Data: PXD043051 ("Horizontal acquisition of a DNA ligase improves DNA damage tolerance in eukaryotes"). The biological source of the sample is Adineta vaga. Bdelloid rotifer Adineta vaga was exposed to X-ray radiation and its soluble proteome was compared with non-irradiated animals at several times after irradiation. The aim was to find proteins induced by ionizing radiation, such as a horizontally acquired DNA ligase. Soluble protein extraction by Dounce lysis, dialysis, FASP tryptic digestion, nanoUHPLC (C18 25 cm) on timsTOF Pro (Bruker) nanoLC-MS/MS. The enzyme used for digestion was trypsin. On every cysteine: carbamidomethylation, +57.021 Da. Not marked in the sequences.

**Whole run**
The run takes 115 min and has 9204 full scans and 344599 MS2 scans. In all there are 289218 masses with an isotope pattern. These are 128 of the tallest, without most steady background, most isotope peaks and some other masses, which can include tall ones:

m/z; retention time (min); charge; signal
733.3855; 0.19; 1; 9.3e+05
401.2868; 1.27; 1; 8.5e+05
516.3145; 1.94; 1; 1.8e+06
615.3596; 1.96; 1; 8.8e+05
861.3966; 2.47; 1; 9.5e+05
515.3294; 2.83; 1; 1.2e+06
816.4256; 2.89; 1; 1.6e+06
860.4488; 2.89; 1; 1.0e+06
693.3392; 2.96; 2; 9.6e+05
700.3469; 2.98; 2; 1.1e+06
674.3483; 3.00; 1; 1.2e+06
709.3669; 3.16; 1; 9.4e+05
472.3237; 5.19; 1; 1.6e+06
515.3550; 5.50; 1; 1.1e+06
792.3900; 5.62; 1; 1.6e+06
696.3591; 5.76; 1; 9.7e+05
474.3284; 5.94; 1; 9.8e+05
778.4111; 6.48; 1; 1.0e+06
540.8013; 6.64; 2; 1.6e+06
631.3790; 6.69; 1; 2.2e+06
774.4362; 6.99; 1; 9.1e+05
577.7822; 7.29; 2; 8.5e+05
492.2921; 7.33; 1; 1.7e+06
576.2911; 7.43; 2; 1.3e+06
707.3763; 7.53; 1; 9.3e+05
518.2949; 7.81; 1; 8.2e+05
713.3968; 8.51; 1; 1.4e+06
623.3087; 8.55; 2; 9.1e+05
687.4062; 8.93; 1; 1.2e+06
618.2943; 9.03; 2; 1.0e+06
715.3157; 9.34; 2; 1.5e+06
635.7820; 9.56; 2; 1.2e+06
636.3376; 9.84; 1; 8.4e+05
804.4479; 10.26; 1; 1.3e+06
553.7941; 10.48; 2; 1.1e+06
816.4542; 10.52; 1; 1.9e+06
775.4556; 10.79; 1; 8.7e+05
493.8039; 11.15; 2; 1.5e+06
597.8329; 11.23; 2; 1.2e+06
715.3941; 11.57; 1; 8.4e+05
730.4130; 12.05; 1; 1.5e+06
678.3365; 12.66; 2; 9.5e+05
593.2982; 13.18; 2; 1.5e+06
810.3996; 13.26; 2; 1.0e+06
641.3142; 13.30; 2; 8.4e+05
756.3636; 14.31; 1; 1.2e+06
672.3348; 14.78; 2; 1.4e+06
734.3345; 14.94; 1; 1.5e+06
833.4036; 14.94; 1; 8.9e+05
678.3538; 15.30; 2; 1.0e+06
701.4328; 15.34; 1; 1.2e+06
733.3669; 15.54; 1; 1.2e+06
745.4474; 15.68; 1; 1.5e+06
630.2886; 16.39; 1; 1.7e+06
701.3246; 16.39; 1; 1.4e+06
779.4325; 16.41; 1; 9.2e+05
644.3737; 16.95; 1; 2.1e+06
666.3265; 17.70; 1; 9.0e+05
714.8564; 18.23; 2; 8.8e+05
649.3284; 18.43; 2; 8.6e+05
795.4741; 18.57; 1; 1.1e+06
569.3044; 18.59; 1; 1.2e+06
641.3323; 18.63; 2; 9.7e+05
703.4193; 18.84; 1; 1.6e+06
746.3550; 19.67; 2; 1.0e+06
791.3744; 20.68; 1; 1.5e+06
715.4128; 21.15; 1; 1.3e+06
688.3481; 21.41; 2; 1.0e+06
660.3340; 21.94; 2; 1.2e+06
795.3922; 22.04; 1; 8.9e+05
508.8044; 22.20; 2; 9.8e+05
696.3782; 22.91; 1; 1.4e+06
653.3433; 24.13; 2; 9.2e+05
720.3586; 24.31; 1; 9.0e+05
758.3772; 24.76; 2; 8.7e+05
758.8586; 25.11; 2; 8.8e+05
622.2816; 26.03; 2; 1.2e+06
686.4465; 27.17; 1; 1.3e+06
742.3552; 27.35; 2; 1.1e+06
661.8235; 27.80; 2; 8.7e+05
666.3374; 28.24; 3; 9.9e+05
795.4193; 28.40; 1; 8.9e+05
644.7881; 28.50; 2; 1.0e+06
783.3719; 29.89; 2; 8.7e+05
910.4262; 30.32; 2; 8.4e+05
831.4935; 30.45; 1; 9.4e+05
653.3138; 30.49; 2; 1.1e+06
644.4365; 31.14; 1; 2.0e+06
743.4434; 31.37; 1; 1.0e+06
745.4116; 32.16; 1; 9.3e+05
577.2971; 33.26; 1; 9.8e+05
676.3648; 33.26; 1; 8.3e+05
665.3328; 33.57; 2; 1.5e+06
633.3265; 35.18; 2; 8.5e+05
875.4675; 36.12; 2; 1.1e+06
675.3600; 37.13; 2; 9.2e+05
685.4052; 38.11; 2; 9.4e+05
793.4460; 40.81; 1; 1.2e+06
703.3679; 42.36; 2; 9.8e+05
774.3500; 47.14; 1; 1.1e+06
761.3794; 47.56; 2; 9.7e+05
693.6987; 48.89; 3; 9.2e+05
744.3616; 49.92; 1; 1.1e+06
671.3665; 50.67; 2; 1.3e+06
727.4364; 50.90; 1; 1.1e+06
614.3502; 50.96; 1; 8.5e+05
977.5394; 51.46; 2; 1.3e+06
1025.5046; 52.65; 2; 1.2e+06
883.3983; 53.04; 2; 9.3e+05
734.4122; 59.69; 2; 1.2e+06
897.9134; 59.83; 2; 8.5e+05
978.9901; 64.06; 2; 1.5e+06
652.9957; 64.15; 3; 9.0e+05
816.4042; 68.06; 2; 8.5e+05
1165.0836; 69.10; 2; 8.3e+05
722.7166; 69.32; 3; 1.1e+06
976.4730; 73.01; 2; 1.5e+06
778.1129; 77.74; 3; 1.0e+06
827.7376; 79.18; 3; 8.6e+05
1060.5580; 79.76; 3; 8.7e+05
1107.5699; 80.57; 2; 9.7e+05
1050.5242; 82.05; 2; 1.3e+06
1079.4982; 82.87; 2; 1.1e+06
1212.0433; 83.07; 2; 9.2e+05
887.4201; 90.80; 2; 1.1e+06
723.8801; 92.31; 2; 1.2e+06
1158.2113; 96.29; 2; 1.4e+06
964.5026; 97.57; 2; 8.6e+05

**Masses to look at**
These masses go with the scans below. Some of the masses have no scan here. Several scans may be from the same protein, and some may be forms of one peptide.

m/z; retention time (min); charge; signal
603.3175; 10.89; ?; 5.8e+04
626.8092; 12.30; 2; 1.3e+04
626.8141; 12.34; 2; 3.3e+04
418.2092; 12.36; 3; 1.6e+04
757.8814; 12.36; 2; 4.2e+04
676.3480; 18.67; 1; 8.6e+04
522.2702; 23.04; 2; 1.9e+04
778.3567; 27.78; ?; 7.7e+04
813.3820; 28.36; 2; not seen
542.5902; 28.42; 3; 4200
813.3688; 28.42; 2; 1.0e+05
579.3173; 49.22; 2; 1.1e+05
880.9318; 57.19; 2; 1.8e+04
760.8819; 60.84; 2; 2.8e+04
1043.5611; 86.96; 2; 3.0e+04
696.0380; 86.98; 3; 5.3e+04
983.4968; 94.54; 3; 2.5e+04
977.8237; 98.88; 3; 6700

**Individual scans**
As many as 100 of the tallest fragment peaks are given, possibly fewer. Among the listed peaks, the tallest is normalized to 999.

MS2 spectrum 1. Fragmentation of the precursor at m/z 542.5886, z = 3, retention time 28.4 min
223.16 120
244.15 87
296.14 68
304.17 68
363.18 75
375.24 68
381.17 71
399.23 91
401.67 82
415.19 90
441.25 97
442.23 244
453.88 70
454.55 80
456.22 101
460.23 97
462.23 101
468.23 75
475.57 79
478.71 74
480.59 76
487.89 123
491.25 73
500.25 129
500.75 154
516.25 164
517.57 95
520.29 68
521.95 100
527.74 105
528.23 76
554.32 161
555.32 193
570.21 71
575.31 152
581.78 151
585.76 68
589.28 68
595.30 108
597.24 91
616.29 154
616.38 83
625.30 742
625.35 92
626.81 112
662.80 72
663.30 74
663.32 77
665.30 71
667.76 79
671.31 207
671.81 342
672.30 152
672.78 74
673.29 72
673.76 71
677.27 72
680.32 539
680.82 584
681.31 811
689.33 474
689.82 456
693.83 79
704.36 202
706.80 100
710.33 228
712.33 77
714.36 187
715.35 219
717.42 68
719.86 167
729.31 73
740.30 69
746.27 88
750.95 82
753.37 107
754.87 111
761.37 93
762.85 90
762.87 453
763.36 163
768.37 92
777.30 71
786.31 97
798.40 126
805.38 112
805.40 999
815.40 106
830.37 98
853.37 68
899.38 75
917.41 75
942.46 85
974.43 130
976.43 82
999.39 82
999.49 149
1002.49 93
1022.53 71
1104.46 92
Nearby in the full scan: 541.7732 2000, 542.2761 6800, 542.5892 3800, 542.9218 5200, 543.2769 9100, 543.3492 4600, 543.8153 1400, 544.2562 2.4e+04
Best candidate: TFQSYGHTELDTAR (0.99)
Peak identities:
mz,ion
462.23,y4+
491.25,y9-H2O++
500.25,y9++
500.75,y9++ M+1
575.31,y5+
581.78,y10++
616.29,y11-H2O++
625.30,y11++
680.32,y12-H2O++
680.82,y12-NH3++
689.33,y12++
704.36,y6+
762.85,y13++
805.40,y7+
942.46,y8+
999.49,y9+

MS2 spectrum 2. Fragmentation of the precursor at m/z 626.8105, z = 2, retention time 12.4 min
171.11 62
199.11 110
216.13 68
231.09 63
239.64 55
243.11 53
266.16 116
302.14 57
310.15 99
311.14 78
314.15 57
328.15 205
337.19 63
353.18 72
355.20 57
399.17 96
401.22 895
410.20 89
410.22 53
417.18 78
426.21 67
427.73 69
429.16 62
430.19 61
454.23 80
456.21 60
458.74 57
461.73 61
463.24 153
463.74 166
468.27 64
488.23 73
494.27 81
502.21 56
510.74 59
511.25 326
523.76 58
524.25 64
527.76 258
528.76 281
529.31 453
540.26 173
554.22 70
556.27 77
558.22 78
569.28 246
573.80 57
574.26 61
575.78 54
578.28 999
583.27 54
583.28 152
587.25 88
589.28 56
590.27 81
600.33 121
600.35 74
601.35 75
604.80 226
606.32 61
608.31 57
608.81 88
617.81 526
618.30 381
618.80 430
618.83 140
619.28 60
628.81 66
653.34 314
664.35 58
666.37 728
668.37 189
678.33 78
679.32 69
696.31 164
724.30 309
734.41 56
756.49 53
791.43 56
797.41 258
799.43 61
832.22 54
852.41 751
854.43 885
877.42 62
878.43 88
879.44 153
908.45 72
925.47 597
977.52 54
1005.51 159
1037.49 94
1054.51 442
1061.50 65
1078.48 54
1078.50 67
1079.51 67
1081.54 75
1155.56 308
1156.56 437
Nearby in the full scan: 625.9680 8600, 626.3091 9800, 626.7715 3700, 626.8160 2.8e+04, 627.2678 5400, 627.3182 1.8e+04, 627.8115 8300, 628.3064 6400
Best candidate: PTEAGMHKPER (0.99)
Peak identities:
mz,ion
199.11,b2+
266.16,HK internal
328.15,b3+
337.19,KPE-H2O internal
355.20,KPE internal
401.22,y3+
454.23,GMHK internal
456.21,b5+
463.24,y8++
463.74,y8++ M+1
527.76,y9++
529.31,y4+
569.28,y10-H2O++
578.28,y10++
587.25,b6+
617.81,parent-H2O++
618.30,parent-NH3++
618.80,parent-NH3++ M+1
666.37,y5+
724.30,b7+
797.41,y6+
852.41,b8+
854.43,y7+
908.45,y8-NH3+
925.47,y8+
1037.49,y9-NH3+
1054.51,y9+
1078.50,b10+
1079.51,b10+ M+1
1155.56,y10+
1156.56,y10+ M+1

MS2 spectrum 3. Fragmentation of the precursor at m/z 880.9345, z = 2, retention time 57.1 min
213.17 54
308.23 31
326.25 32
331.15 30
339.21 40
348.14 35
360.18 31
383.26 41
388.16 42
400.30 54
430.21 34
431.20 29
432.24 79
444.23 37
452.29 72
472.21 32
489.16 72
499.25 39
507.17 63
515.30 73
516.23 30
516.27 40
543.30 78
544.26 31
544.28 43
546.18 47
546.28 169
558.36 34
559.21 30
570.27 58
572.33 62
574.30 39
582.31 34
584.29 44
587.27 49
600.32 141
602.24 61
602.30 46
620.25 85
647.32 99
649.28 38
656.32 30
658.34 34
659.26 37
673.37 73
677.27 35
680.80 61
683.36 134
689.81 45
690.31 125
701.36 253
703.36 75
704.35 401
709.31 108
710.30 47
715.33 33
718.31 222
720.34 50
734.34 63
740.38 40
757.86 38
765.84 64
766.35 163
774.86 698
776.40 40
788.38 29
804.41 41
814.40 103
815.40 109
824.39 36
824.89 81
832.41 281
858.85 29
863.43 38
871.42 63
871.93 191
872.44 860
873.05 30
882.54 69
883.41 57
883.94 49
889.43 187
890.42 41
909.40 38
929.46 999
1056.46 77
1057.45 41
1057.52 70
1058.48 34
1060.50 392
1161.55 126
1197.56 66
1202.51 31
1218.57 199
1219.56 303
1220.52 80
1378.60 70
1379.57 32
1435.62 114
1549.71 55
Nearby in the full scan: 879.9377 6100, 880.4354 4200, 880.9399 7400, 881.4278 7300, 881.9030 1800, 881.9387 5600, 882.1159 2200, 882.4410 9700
Best candidate: IVLGCGTMGPAGTNWAR (0.99)
Peak identities:
mz,ion
308.23,b3-H2O+
326.25,b3+
331.15,LGC internal
383.26,b4+
388.16,LGCG internal
430.21,VLGC internal
432.24,y3+
515.30,a5+
543.30,b5+
546.28,y4+
600.32,b6+
647.32,y5+
673.37,a7+
680.80,y13-H2O++
683.36,b7-H2O+
689.81,y13++
701.36,b7+
704.35,y6+
709.31,y14-H2O++
718.31,y14++
774.86,y15++
804.41,a8+
814.40,b8-H2O+
815.40,b8-H2O+ M+1
824.39,y16++
832.41,b8+
871.42,b9-H2O+
871.93,parent-H2O++
872.44,y8+
889.43,b9+
929.46,y9+
1057.52,b11+
1060.50,y10+
1161.55,y11+
1218.57,y12+
1378.60,y13+
1435.62,y14+

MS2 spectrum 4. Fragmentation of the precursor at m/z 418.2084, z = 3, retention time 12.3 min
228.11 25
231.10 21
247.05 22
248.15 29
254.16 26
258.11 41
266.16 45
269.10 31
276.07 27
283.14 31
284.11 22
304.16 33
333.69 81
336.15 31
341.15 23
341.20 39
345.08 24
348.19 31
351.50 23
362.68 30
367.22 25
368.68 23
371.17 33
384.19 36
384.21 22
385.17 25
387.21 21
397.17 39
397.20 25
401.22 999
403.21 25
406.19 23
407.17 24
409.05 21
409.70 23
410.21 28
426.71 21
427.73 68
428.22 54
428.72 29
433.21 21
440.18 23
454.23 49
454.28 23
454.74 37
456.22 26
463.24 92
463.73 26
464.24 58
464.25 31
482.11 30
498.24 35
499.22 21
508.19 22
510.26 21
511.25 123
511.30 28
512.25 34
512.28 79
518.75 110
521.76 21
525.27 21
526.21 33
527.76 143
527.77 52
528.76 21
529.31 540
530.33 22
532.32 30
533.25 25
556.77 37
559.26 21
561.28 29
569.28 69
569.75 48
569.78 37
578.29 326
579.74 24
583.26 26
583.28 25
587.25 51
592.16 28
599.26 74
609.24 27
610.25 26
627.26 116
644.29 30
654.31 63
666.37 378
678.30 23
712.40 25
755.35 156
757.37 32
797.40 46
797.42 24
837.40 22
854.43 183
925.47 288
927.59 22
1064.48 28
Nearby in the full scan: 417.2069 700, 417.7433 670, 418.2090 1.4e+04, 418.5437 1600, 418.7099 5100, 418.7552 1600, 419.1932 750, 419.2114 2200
Same neutral mass as scan 2, in a different charge state and at about the same time. Recurring here: scan 2's y4+, y5+, y6+, y7+, y8+, y8++, y9++ and y10++.
Best candidate: PTEAGMHKPER (0.99)
Peak identities:
mz,ion
258.11,EAG internal
266.16,HK internal
269.10,MH internal
304.16,y2+
333.69,y5++
384.19,y3-NH3+
397.17,AGMH internal
397.20,MHK internal
401.22,y3+
426.71,b8++
427.73,y7++
454.23,y8-H2O++
463.24,y8++
511.30,y4-H2O+
512.28,y4-NH3+
518.75,y9-H2O++
527.76,y9++
529.31,y4+
569.28,y10-H2O++
569.78,y10-NH3++
578.29,y10++
587.25,b6+
666.37,y5+
797.40,y6+
837.40,y7-NH3+
854.43,y7+
925.47,y8+

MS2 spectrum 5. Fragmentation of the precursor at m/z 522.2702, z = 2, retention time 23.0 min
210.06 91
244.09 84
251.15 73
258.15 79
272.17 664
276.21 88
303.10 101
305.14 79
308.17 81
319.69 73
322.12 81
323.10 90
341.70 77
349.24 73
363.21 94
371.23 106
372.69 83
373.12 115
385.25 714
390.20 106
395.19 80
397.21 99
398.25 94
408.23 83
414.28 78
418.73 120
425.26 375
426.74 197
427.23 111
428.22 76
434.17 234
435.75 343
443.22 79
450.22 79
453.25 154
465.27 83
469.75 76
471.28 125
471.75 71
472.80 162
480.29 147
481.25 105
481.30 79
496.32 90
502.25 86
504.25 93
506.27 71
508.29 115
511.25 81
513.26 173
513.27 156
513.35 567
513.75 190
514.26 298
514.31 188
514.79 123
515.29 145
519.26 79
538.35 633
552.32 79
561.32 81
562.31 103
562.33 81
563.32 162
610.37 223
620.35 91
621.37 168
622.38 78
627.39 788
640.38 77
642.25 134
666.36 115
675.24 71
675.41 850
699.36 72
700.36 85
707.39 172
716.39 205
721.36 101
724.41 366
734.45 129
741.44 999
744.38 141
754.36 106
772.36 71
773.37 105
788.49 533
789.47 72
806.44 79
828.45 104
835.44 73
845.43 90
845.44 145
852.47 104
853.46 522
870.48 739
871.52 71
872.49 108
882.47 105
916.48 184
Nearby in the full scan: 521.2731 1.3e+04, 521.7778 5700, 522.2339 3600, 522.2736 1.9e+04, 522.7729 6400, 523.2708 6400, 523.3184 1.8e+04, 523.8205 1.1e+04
Best candidate: [Acetyl]-MENNKLPR (0.99)
Peak identities:
mz,ion
244.09,EN internal
272.17,y2+
303.10,b2+
371.23,y6++
385.25,y3+
426.74,y7-H2O++
427.23,y7-NH3++
435.75,y7++
496.32,y4-NH3+
513.26,parent-H2O++
513.35,y4+
513.75,parent-NH3++
610.37,y5-NH3+
627.39,y5+
642.25,b5-NH3+
724.41,y6-NH3+
741.44,y6+
754.36,b6-H2O+
772.36,b6+
852.47,y7-H2O+
853.46,y7-NH3+
870.48,y7+

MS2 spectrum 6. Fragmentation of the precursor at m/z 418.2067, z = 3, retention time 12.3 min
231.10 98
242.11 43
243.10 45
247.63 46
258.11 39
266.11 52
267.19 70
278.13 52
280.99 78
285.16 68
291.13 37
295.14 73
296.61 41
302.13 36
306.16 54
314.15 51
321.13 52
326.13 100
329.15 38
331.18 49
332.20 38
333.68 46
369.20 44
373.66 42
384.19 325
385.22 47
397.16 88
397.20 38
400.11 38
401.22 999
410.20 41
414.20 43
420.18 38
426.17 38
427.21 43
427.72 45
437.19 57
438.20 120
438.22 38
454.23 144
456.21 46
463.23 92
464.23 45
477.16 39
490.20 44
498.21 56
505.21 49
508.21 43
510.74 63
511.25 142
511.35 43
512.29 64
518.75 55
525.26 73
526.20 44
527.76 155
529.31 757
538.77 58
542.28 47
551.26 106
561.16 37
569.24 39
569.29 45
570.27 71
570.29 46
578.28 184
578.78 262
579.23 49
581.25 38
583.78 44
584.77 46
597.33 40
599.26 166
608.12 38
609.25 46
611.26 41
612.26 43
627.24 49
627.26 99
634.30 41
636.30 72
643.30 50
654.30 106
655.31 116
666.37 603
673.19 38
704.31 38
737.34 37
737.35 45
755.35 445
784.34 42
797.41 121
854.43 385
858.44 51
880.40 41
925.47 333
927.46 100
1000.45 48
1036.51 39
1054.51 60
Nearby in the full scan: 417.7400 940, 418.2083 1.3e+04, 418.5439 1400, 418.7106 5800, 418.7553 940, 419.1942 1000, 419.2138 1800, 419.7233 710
Same precursor as scan 4 and at about the same time. Recurring here: that scan's y5++, y6+, y7+, y7++, y8+, y8++, y9++ and y10++.
Best candidate: PTEAGMHKPER (0.99)
Peak identities:
mz,ion
231.10,TE internal
258.11,EAG internal
326.13,GMH internal
333.68,y5++
384.19,y3-NH3+
397.16,AGMH internal
397.20,MHK internal
401.22,y3+
427.72,y7++
438.20,b5-H2O+
454.23,y8-H2O++
456.21,b5+
463.23,y8++
512.29,y4-NH3+
518.75,y9-H2O++
527.76,y9++
529.31,y4+
569.24,b6-H2O+
578.28,y10++
578.78,y10++ M+1
666.37,y5+
797.41,y6+
854.43,y7+
925.47,y8+
1036.51,y9-H2O+
1054.51,y9+

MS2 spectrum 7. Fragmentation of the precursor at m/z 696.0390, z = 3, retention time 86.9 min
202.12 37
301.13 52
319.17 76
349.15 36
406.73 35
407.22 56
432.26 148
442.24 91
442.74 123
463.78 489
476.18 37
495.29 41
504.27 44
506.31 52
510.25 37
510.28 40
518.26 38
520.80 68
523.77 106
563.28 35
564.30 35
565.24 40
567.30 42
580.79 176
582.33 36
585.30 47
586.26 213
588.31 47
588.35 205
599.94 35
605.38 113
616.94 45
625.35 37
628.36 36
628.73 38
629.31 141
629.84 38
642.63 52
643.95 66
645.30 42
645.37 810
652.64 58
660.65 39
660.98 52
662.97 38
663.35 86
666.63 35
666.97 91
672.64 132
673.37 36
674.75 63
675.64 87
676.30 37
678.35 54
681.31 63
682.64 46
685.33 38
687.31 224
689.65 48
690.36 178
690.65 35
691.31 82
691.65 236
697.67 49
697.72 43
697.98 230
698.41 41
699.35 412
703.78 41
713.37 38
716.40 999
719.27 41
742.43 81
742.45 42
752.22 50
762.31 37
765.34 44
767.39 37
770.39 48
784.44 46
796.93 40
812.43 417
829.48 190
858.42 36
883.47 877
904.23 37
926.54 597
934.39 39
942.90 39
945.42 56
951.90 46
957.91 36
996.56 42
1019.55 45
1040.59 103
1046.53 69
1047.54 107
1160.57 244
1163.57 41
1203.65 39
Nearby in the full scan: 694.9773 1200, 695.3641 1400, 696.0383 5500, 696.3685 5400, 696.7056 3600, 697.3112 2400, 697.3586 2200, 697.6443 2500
Best candidate: HYGIDILAYNPLAGGVLSGR (0.99)
Peak identities:
mz,ion
301.13,b2+
319.17,y3+
349.15,AYN internal
406.73,b7++
432.26,y4+
442.24,b8++
463.78,y10++
495.29,PLAGGV internal
520.80,y11++
523.77,b9++
580.79,b10++
586.26,b5+
588.35,y6+
629.31,b11++
645.37,y7+
690.36,parent-NH3+++
699.35,b6+
716.40,y8+
784.44,a7+
812.43,b7+
829.48,y9+
883.47,b8+
926.54,y10+
1040.59,y11+
1046.53,b9+
1160.57,b10+
1203.65,y12+

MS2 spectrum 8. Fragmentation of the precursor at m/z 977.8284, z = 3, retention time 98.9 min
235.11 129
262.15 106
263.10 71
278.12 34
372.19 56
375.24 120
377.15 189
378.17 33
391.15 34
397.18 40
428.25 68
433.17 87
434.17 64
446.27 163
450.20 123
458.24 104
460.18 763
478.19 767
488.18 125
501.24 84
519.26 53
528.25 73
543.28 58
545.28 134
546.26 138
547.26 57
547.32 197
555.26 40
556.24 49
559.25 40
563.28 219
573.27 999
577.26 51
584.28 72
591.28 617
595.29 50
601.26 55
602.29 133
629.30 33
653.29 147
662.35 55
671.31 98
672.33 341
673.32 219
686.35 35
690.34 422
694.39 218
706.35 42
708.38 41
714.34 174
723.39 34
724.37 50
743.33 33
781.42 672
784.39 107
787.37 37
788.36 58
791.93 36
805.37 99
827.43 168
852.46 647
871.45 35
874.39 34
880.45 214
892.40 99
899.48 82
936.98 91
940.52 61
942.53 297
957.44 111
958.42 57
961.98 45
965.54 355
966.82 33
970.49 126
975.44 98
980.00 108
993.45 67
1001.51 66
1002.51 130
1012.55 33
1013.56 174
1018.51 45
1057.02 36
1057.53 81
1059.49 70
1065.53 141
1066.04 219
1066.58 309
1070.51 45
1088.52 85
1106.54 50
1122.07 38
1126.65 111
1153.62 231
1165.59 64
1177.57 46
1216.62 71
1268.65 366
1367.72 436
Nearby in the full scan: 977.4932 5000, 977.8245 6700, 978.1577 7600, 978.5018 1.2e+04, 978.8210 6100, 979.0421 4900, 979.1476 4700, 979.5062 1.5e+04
Best candidate: [Gln->pyro-Glu]-QLFETSLQELGQQSVEIFYLHAPDR (0.90)
Peak identities:
mz,ion
372.19,b3+
458.24,y4+
501.24,b4+
584.28,b5-H2O+
595.29,y5+
602.29,b5+
671.31,b6-H2O+
708.38,y6+
784.39,b7-H2O+
871.45,y7+
880.45,y15++
936.98,y16++
1001.51,y17++
1018.51,y8+
1057.02,y18-NH3++
1057.53,y18-NH3++ M+1
1059.49,b9+
1065.53,y18++
1066.04,y18++ M+1
1122.07,y19++
1165.59,y20++
Probable co-eluting peptide: DWADILLIAPLDANTLAK [z=2] - b5+ 601.26, b6+ 714.34, b7+ 827.43, b8+ 940.52, y9+ 942.53, y10+ 1013.56, y11+ 1126.65

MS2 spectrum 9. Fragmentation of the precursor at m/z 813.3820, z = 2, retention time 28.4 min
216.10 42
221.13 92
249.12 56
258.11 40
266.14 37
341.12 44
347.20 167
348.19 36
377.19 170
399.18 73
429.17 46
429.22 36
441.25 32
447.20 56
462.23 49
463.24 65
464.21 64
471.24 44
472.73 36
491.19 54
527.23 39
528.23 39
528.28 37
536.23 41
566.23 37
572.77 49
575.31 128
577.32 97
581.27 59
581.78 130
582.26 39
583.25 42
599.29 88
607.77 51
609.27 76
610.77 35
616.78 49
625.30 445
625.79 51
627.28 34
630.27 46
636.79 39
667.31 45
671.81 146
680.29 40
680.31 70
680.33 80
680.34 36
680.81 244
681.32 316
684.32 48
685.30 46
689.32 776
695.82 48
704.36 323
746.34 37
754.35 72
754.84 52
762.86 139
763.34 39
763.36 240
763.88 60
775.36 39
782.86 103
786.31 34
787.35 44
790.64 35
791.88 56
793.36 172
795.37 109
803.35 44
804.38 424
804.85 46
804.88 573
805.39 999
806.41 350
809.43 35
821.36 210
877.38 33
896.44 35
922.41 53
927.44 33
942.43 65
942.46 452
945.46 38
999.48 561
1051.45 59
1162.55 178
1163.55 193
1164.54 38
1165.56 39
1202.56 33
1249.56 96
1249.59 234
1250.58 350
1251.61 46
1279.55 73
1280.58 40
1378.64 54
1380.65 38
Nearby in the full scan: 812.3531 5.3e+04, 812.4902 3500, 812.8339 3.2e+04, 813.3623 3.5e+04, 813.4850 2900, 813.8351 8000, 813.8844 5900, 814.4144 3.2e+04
Same neutral mass as scan 1, in a different charge state and at about the same time. Recurring here: that scan's y6+, y7+, y8+, y9+, y10++, y11++, y12++ and y13++.
Best candidate: TFQSYGHTELDTAR (0.99)
Peak identities:
mz,ion
216.10,QS internal
221.13,a2+
249.12,b2+
347.20,y3+
377.19,b3+
447.20,b4-NH3+
462.23,y4+
464.21,b4+
572.77,y10-H2O++
575.31,y5+
581.78,y10++
609.27,b5-H2O+
616.78,y11-NH3++
625.30,y11++
627.28,b5+
680.31,y12-H2O++
680.81,y12-NH3++
681.32,y12-NH3++ M+1
689.32,y12++
704.36,y6+
754.35,y13-NH3++
762.86,y13++
763.36,y13++ M+1
793.36,a7+
803.35,b7-H2O+
804.38,parent-H2O++
804.88,parent-NH3++
805.39,y7+
821.36,b7+
922.41,b8+
942.46,y8+
999.48,y9+
1051.45,b9+
1162.55,y10+
1163.55,y10+ M+1
1164.54,b10+
1249.59,y11+
1279.55,b11+

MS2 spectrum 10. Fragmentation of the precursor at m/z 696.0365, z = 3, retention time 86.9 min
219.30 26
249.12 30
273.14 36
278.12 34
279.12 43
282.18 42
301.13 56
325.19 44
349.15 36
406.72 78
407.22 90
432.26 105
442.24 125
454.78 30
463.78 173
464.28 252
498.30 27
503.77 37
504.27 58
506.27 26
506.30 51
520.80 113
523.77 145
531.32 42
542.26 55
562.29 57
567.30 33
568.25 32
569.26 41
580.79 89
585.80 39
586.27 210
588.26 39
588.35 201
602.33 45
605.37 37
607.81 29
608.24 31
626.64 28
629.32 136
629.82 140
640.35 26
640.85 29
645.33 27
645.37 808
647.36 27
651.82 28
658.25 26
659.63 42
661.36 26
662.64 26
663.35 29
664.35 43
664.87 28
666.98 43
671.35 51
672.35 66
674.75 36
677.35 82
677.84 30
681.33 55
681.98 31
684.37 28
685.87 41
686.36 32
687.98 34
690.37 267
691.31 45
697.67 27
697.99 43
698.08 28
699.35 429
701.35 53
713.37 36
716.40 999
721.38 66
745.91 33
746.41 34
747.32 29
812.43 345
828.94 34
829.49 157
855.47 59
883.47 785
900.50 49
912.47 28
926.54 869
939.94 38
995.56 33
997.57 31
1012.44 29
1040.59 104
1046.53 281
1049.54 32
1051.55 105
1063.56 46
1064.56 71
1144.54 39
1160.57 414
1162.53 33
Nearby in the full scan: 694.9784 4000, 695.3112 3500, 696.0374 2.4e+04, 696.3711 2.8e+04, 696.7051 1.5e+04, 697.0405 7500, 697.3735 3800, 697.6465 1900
The same precursor as scan 7 and at about the same time. Shared peaks include that scan's y6+, y7+, y8+, y9+, y10+, y10++, y11+ and y11++.
Best candidate: HYGIDILAYNPLAGGVLSGR (0.90)
Peak identities:
mz,ion
273.14,a2+
278.12,YN internal
282.18,PLA internal
301.13,b2+
325.19,NPL internal
349.15,AYN internal
406.72,b7++
432.26,y4+
442.24,b8++
463.78,y10++
520.80,y11++
523.77,b9++
531.32,y5+
568.25,b5-H2O+
580.79,b10++
586.27,b5+
588.35,y6+
602.33,y12++
629.32,b11++
629.82,b11++ M+1
645.37,y7+
671.35,a6+
677.35,b12-NH3++
681.33,b6-H2O+
685.87,b12++
690.37,parent-NH3+++
699.35,b6+
716.40,y8+
721.38,b13++
812.43,b7+
829.49,y9+
855.47,a8+
883.47,b8+
926.54,y10+
1040.59,y11+
1046.53,b9+
1160.57,b10+

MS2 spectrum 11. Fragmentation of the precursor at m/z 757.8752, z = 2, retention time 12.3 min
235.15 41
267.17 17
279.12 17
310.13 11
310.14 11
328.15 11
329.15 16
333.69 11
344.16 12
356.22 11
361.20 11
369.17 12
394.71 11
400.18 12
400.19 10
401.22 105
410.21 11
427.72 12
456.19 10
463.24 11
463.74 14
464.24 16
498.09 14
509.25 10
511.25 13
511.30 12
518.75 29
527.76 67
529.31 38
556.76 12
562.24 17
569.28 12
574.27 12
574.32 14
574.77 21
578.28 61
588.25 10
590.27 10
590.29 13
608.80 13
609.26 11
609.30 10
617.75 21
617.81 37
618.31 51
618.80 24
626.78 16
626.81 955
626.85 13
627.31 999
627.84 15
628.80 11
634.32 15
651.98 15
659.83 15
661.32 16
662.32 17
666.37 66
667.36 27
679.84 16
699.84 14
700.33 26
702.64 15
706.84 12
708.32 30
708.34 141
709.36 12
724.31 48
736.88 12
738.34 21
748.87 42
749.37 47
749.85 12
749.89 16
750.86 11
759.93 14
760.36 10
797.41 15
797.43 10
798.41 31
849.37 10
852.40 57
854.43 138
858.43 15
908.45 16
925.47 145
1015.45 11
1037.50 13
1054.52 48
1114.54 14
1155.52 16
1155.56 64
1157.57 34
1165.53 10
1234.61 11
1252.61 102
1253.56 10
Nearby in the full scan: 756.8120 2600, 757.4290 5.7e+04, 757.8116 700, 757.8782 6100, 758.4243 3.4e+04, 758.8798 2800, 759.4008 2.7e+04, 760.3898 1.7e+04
Against scan 2, this peptide measures about 262.13 Da heavier. Shared peaks include that scan's y6+, y7+, y8+, y8++, y9+, y9++, y10+ and y10++. Shifted by that mass: scan 2's b3+ to 590.29 (b5+ here), b8+ to 1114.54 (b10+ here).
Best candidate: VYPTEAGMHKPER (0.99)
Peak identities:
mz,ion
235.15,a2+
310.14,PTE-H2O internal
328.15,PTE internal
401.22,y3+
427.72,y7++
463.24,y8++
511.30,y4-H2O+
518.75,y9-H2O++
527.76,y9++
529.31,y4+
569.28,y10-H2O++
578.28,y10++
590.29,b5+
617.81,y11-H2O++
618.31,y11-H2O++ M+1
626.81,y11++
627.31,y11++ M+1
661.32,b6+
666.37,y5+
700.33,b7-H2O+
708.34,y12++
748.87,parent-H2O++
749.37,parent-NH3++
797.41,y6+
854.43,y7+
908.45,y8-NH3+
925.47,y8+
1037.50,y9-NH3+
1054.52,y9+
1114.54,b10+
1155.56,y10+
1234.61,y11-H2O+
1252.61,y11+

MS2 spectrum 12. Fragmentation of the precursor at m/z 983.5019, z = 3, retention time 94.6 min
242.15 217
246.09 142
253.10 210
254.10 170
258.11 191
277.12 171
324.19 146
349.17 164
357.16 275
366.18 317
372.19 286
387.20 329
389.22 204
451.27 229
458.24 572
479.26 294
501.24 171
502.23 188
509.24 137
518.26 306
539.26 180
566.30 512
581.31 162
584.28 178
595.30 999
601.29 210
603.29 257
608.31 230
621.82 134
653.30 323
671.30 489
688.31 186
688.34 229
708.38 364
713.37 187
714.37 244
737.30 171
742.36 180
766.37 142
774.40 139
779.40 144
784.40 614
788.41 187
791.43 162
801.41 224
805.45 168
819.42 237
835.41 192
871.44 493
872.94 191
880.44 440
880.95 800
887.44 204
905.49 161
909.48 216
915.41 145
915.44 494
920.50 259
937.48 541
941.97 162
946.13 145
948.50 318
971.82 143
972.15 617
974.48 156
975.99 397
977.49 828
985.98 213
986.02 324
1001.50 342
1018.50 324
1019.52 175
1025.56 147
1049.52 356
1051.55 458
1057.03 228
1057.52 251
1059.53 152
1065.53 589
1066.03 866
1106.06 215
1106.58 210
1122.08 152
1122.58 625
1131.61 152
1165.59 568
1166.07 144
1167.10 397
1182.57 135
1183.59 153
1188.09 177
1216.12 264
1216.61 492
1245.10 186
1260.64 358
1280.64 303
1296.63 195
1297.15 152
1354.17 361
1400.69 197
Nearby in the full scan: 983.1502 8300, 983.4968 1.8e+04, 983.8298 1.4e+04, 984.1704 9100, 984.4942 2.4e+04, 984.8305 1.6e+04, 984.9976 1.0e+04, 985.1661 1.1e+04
Against scan 8, this peptide measures about 17.02 Da heavier. Shared peaks include scan 8's y6+, y7+, y8+, y15++, y17++, y18++, y19++ and y20++. Moved by the same mass: that scan's b3+ to 389.22, b4+ to 518.26.
Best candidate: QLFETSLQELGQQSVEIFYLHAPDR (0.99)
Peak identities:
mz,ion
242.15,b2+
372.19,b3-NH3+
387.20,y3+
389.22,b3+
458.24,y4+
501.24,b4-NH3+
518.26,b4+
566.30,y9++
595.30,y5+
621.82,y10-H2O++
688.34,b6-H2O+
708.38,y6+
779.40,y13-NH3++
801.41,b7-H2O+
819.42,b7+
871.44,y7+
880.44,y15++
880.95,y15++ M+1
977.49,parent-H2O+++
1001.50,y17++
1018.50,y8+
1057.03,y18-NH3++
1065.53,y18++
1066.03,y18++ M+1
1122.08,y19++
1131.61,y9+
1165.59,y20++
1216.12,y21++
1260.64,y10+
1280.64,y22++
1354.17,y23++
Probable co-eluting peptide: HDIISFAMPYMIQIMR [z=2] - b3+ 366.18, b4+ 479.26, b7+ 784.40, y6+ 791.43, b8+ 915.44, y8+ 1051.55, y11+ 1400.69

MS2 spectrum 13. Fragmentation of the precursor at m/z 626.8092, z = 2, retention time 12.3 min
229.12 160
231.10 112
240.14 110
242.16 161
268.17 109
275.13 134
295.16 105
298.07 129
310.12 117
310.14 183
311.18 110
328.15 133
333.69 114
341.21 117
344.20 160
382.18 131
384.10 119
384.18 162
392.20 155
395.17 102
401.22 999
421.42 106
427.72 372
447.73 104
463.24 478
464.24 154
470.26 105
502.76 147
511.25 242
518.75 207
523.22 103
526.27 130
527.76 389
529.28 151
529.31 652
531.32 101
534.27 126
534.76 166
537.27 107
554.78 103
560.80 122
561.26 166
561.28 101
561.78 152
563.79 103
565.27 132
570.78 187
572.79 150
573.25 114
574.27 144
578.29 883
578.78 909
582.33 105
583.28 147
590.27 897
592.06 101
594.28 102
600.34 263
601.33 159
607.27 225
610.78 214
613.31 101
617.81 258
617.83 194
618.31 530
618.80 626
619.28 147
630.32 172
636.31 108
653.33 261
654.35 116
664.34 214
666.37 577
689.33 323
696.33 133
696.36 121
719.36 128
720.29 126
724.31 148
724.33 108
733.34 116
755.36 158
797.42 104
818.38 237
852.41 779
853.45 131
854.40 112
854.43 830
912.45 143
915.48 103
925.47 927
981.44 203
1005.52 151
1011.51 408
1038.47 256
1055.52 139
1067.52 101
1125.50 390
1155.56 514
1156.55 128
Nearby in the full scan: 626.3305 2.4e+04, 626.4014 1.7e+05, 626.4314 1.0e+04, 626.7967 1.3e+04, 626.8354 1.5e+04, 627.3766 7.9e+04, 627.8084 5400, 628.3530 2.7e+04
Same neutral mass as scan 4, in a different charge state and at about the same time. The peaks in common include scan 4's y5++, y6+, y7+, y7++, y8+, y8++, y9++ and y10++.
Best candidate: PTEAGMHKPER (0.99)
Peak identities:
mz,ion
310.14,b3-H2O+
328.15,b3+
333.69,y5++
384.18,y3-NH3+
401.22,y3+
427.72,y7++
463.24,y8++
518.75,y9-H2O++
527.76,y9++
529.31,y4+
578.29,y10++
578.78,y10++ M+1
617.81,parent-H2O++
666.37,y5+
724.31,b7+
797.42,y6+
852.41,b8+
854.43,y7+
925.47,y8+
1155.56,y10+

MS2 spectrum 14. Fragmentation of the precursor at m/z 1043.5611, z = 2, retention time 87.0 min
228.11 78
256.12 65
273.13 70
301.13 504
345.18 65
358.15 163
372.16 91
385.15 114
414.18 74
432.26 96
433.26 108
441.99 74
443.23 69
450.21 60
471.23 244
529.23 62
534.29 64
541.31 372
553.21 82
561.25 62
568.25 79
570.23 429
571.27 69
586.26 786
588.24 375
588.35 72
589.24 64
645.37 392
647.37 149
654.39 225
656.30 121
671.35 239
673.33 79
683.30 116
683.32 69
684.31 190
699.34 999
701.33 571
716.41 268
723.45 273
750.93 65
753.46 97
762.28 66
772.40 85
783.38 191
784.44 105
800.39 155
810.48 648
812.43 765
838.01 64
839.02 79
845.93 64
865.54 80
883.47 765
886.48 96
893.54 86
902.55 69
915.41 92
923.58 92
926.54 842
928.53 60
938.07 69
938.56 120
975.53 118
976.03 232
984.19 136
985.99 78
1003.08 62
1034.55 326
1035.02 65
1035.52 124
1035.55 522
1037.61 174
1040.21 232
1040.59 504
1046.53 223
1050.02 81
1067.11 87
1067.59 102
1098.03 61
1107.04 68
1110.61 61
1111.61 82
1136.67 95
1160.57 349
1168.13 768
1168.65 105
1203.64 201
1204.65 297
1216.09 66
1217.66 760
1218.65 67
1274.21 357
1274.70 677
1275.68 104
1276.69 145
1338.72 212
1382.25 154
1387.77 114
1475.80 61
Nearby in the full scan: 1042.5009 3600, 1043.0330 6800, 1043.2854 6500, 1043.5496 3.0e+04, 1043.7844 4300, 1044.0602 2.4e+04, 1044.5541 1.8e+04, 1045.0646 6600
Same neutral mass as scan 7, in a different charge state and at about the same time. Shared peaks include that scan's b10+, y4+, y6+, y7+, y8+, y10+, y11+ and y12+.
Best candidate: HYGIDILAYNPLAGGVLSGR (0.99)
Peak identities:
mz,ion
273.13,a2+
301.13,b2+
358.15,b3+
432.26,y4+
471.23,b4+
568.25,b5-H2O+
586.26,b5+
588.35,y6+
645.37,y7+
671.35,a6+
699.34,b6+
716.41,y8+
750.93,y15++
784.44,a7+
812.43,b7+
883.47,b8+
926.54,y10+
1034.55,parent-H2O++
1040.59,y11+
1046.53,b9+
1160.57,b10+
1203.64,y12+
1204.65,y12+ M+1
1274.70,y13+
1387.77,y14+

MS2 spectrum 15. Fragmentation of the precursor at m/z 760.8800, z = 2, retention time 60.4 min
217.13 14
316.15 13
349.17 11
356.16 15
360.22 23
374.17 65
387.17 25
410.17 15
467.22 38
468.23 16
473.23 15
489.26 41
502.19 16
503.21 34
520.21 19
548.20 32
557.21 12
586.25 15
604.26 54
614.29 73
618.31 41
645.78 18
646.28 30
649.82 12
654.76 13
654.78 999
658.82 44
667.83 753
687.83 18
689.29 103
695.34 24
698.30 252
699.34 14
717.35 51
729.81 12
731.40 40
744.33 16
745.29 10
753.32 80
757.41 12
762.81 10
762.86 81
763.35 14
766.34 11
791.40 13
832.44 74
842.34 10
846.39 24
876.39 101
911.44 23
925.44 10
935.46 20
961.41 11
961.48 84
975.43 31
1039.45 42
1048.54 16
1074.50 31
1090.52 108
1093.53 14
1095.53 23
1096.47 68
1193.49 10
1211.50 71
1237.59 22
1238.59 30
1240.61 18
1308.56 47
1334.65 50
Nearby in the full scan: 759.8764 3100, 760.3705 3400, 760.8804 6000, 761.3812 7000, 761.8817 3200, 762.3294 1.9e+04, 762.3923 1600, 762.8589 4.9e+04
Best candidate: SVPFEETLEEVNK (0.99)
Peak identities:
mz,ion
356.16,PFE-H2O internal
360.22,y3+
374.17,PFE internal
489.26,y4+
503.21,PFEE internal
604.26,PFEET internal
618.31,y5+
658.82,y11-H2O++
667.83,y11++
717.35,y12++
731.40,y6+
832.44,y7+
961.48,y8+
1090.52,y9+
1237.59,y10+
1238.59,y10+ M+1
1334.65,y11+

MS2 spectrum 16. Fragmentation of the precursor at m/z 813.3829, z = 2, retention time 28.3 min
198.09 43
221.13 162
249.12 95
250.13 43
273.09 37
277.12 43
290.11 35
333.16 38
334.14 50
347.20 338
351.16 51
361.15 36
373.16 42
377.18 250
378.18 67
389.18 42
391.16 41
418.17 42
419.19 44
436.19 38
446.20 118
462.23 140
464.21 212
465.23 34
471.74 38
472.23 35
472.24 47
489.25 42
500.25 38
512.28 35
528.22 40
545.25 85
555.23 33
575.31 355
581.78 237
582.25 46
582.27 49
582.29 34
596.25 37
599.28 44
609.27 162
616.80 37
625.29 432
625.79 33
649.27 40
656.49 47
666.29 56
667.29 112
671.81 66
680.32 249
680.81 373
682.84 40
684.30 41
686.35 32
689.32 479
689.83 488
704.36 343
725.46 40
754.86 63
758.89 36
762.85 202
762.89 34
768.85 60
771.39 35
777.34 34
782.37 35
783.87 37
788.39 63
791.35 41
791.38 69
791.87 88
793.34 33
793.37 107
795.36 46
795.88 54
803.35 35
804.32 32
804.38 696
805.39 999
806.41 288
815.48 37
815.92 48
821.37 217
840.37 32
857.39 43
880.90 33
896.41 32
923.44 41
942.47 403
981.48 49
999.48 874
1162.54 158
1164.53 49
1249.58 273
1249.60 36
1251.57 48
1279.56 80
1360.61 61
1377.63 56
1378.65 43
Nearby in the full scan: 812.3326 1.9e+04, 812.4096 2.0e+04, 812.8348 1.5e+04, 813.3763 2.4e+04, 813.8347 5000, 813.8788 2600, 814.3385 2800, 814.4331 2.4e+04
The same precursor as scan 9 and at about the same time. Recurring here: scan 9's y8+, y9+, y10+, y10++, y11+, y11++, y12++ and y13++.
Best candidate: TFQSYGHTELDTAR (0.99)
Peak identities:
mz,ion
221.13,a2+
249.12,b2+
347.20,y3+
377.18,b3+
436.19,QSYG internal
446.20,b4-H2O+
462.23,y4+
464.21,b4+
471.74,y8++
500.25,y9++
575.31,y5+
581.78,y10++
609.27,b5-H2O+
625.29,y11++
666.29,b6-H2O+
680.32,y12-H2O++
680.81,y12-NH3++
684.30,b6+
686.35,y6-H2O+
689.32,y12++
689.83,y12++ M+1
704.36,y6+
762.85,y13++
803.35,b7-H2O+
804.38,parent-H2O++
821.37,b7+
942.47,y8+
981.48,y9-H2O+
999.48,y9+
1162.54,y10+
1164.53,b10+
1249.58,y11+
1251.57,a11+
1279.56,b11+
1360.61,y12-NH3+
1377.63,y12+

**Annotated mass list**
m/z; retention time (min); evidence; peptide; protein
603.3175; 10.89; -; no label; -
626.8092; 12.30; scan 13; PTEAGMHKPER; NADP-dependent oxidoreductase domain-containing protein (A0A818PIP4)
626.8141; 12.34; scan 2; PTEAGMHKPER; NADP-dependent oxidoreductase domain-containing protein (A0A818PIP4)
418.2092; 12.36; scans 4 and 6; PTEAGMHKPER; NADP-dependent oxidoreductase domain-containing protein (A0A818PIP4)
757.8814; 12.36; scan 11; VYPTEAGMHKPER; NADP-dependent oxidoreductase domain-containing protein (A0A818PIP4)
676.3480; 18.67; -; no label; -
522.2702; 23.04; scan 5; [Acetyl]-MENNKLPR; NADP-dependent oxidoreductase domain-containing protein (A0A818PIP4)
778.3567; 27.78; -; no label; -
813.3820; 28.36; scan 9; TFQSYGHTELDTAR; NADP-dependent oxidoreductase domain-containing protein (A0A818PIP4)
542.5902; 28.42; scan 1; TFQSYGHTELDTAR; NADP-dependent oxidoreductase domain-containing protein (A0A818PIP4)
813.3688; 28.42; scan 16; TFQSYGHTELDTAR; NADP-dependent oxidoreductase domain-containing protein (A0A818PIP4)
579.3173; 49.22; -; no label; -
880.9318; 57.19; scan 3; IVLGCGTMGPAGTNWAR; NADP-dependent oxidoreductase domain-containing protein (A0A818PIP4)
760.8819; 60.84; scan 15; SVPFEETLEEVNK; NADP-dependent oxidoreductase domain-containing protein (A0A818PIP4)
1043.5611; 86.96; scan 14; HYGIDILAYNPLAGGVLSGR; a variant or close relative of NADP-dependent oxidoreductase domain-containing protein (A0A818PIP4)
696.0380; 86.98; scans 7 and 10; HYGIDILAYNPLAGGVLSGR; a variant or close relative of NADP-dependent oxidoreductase domain-containing protein (A0A818PIP4)
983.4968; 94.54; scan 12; QLFETSLQELGQQSVEIFYLHAPDR; NADP-dependent oxidoreductase domain-containing protein (A0A818PIP4)
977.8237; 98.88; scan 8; [Gln->pyro-Glu]-QLFETSLQELGQQSVEIFYLHAPDR; NADP-dependent oxidoreductase domain-containing protein (A0A818PIP4)

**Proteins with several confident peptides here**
- Scans 1, 2, 3, 4, 5, 6, 7, 8, 9, 10, 11, 12, 13, 14, 15 and 16: 8 peptides of NADP-dependent oxidoreductase domain-containing protein (JYZ213_LOCUS43599, A0A818PIP4, Adineta steineri) or of its close relatives.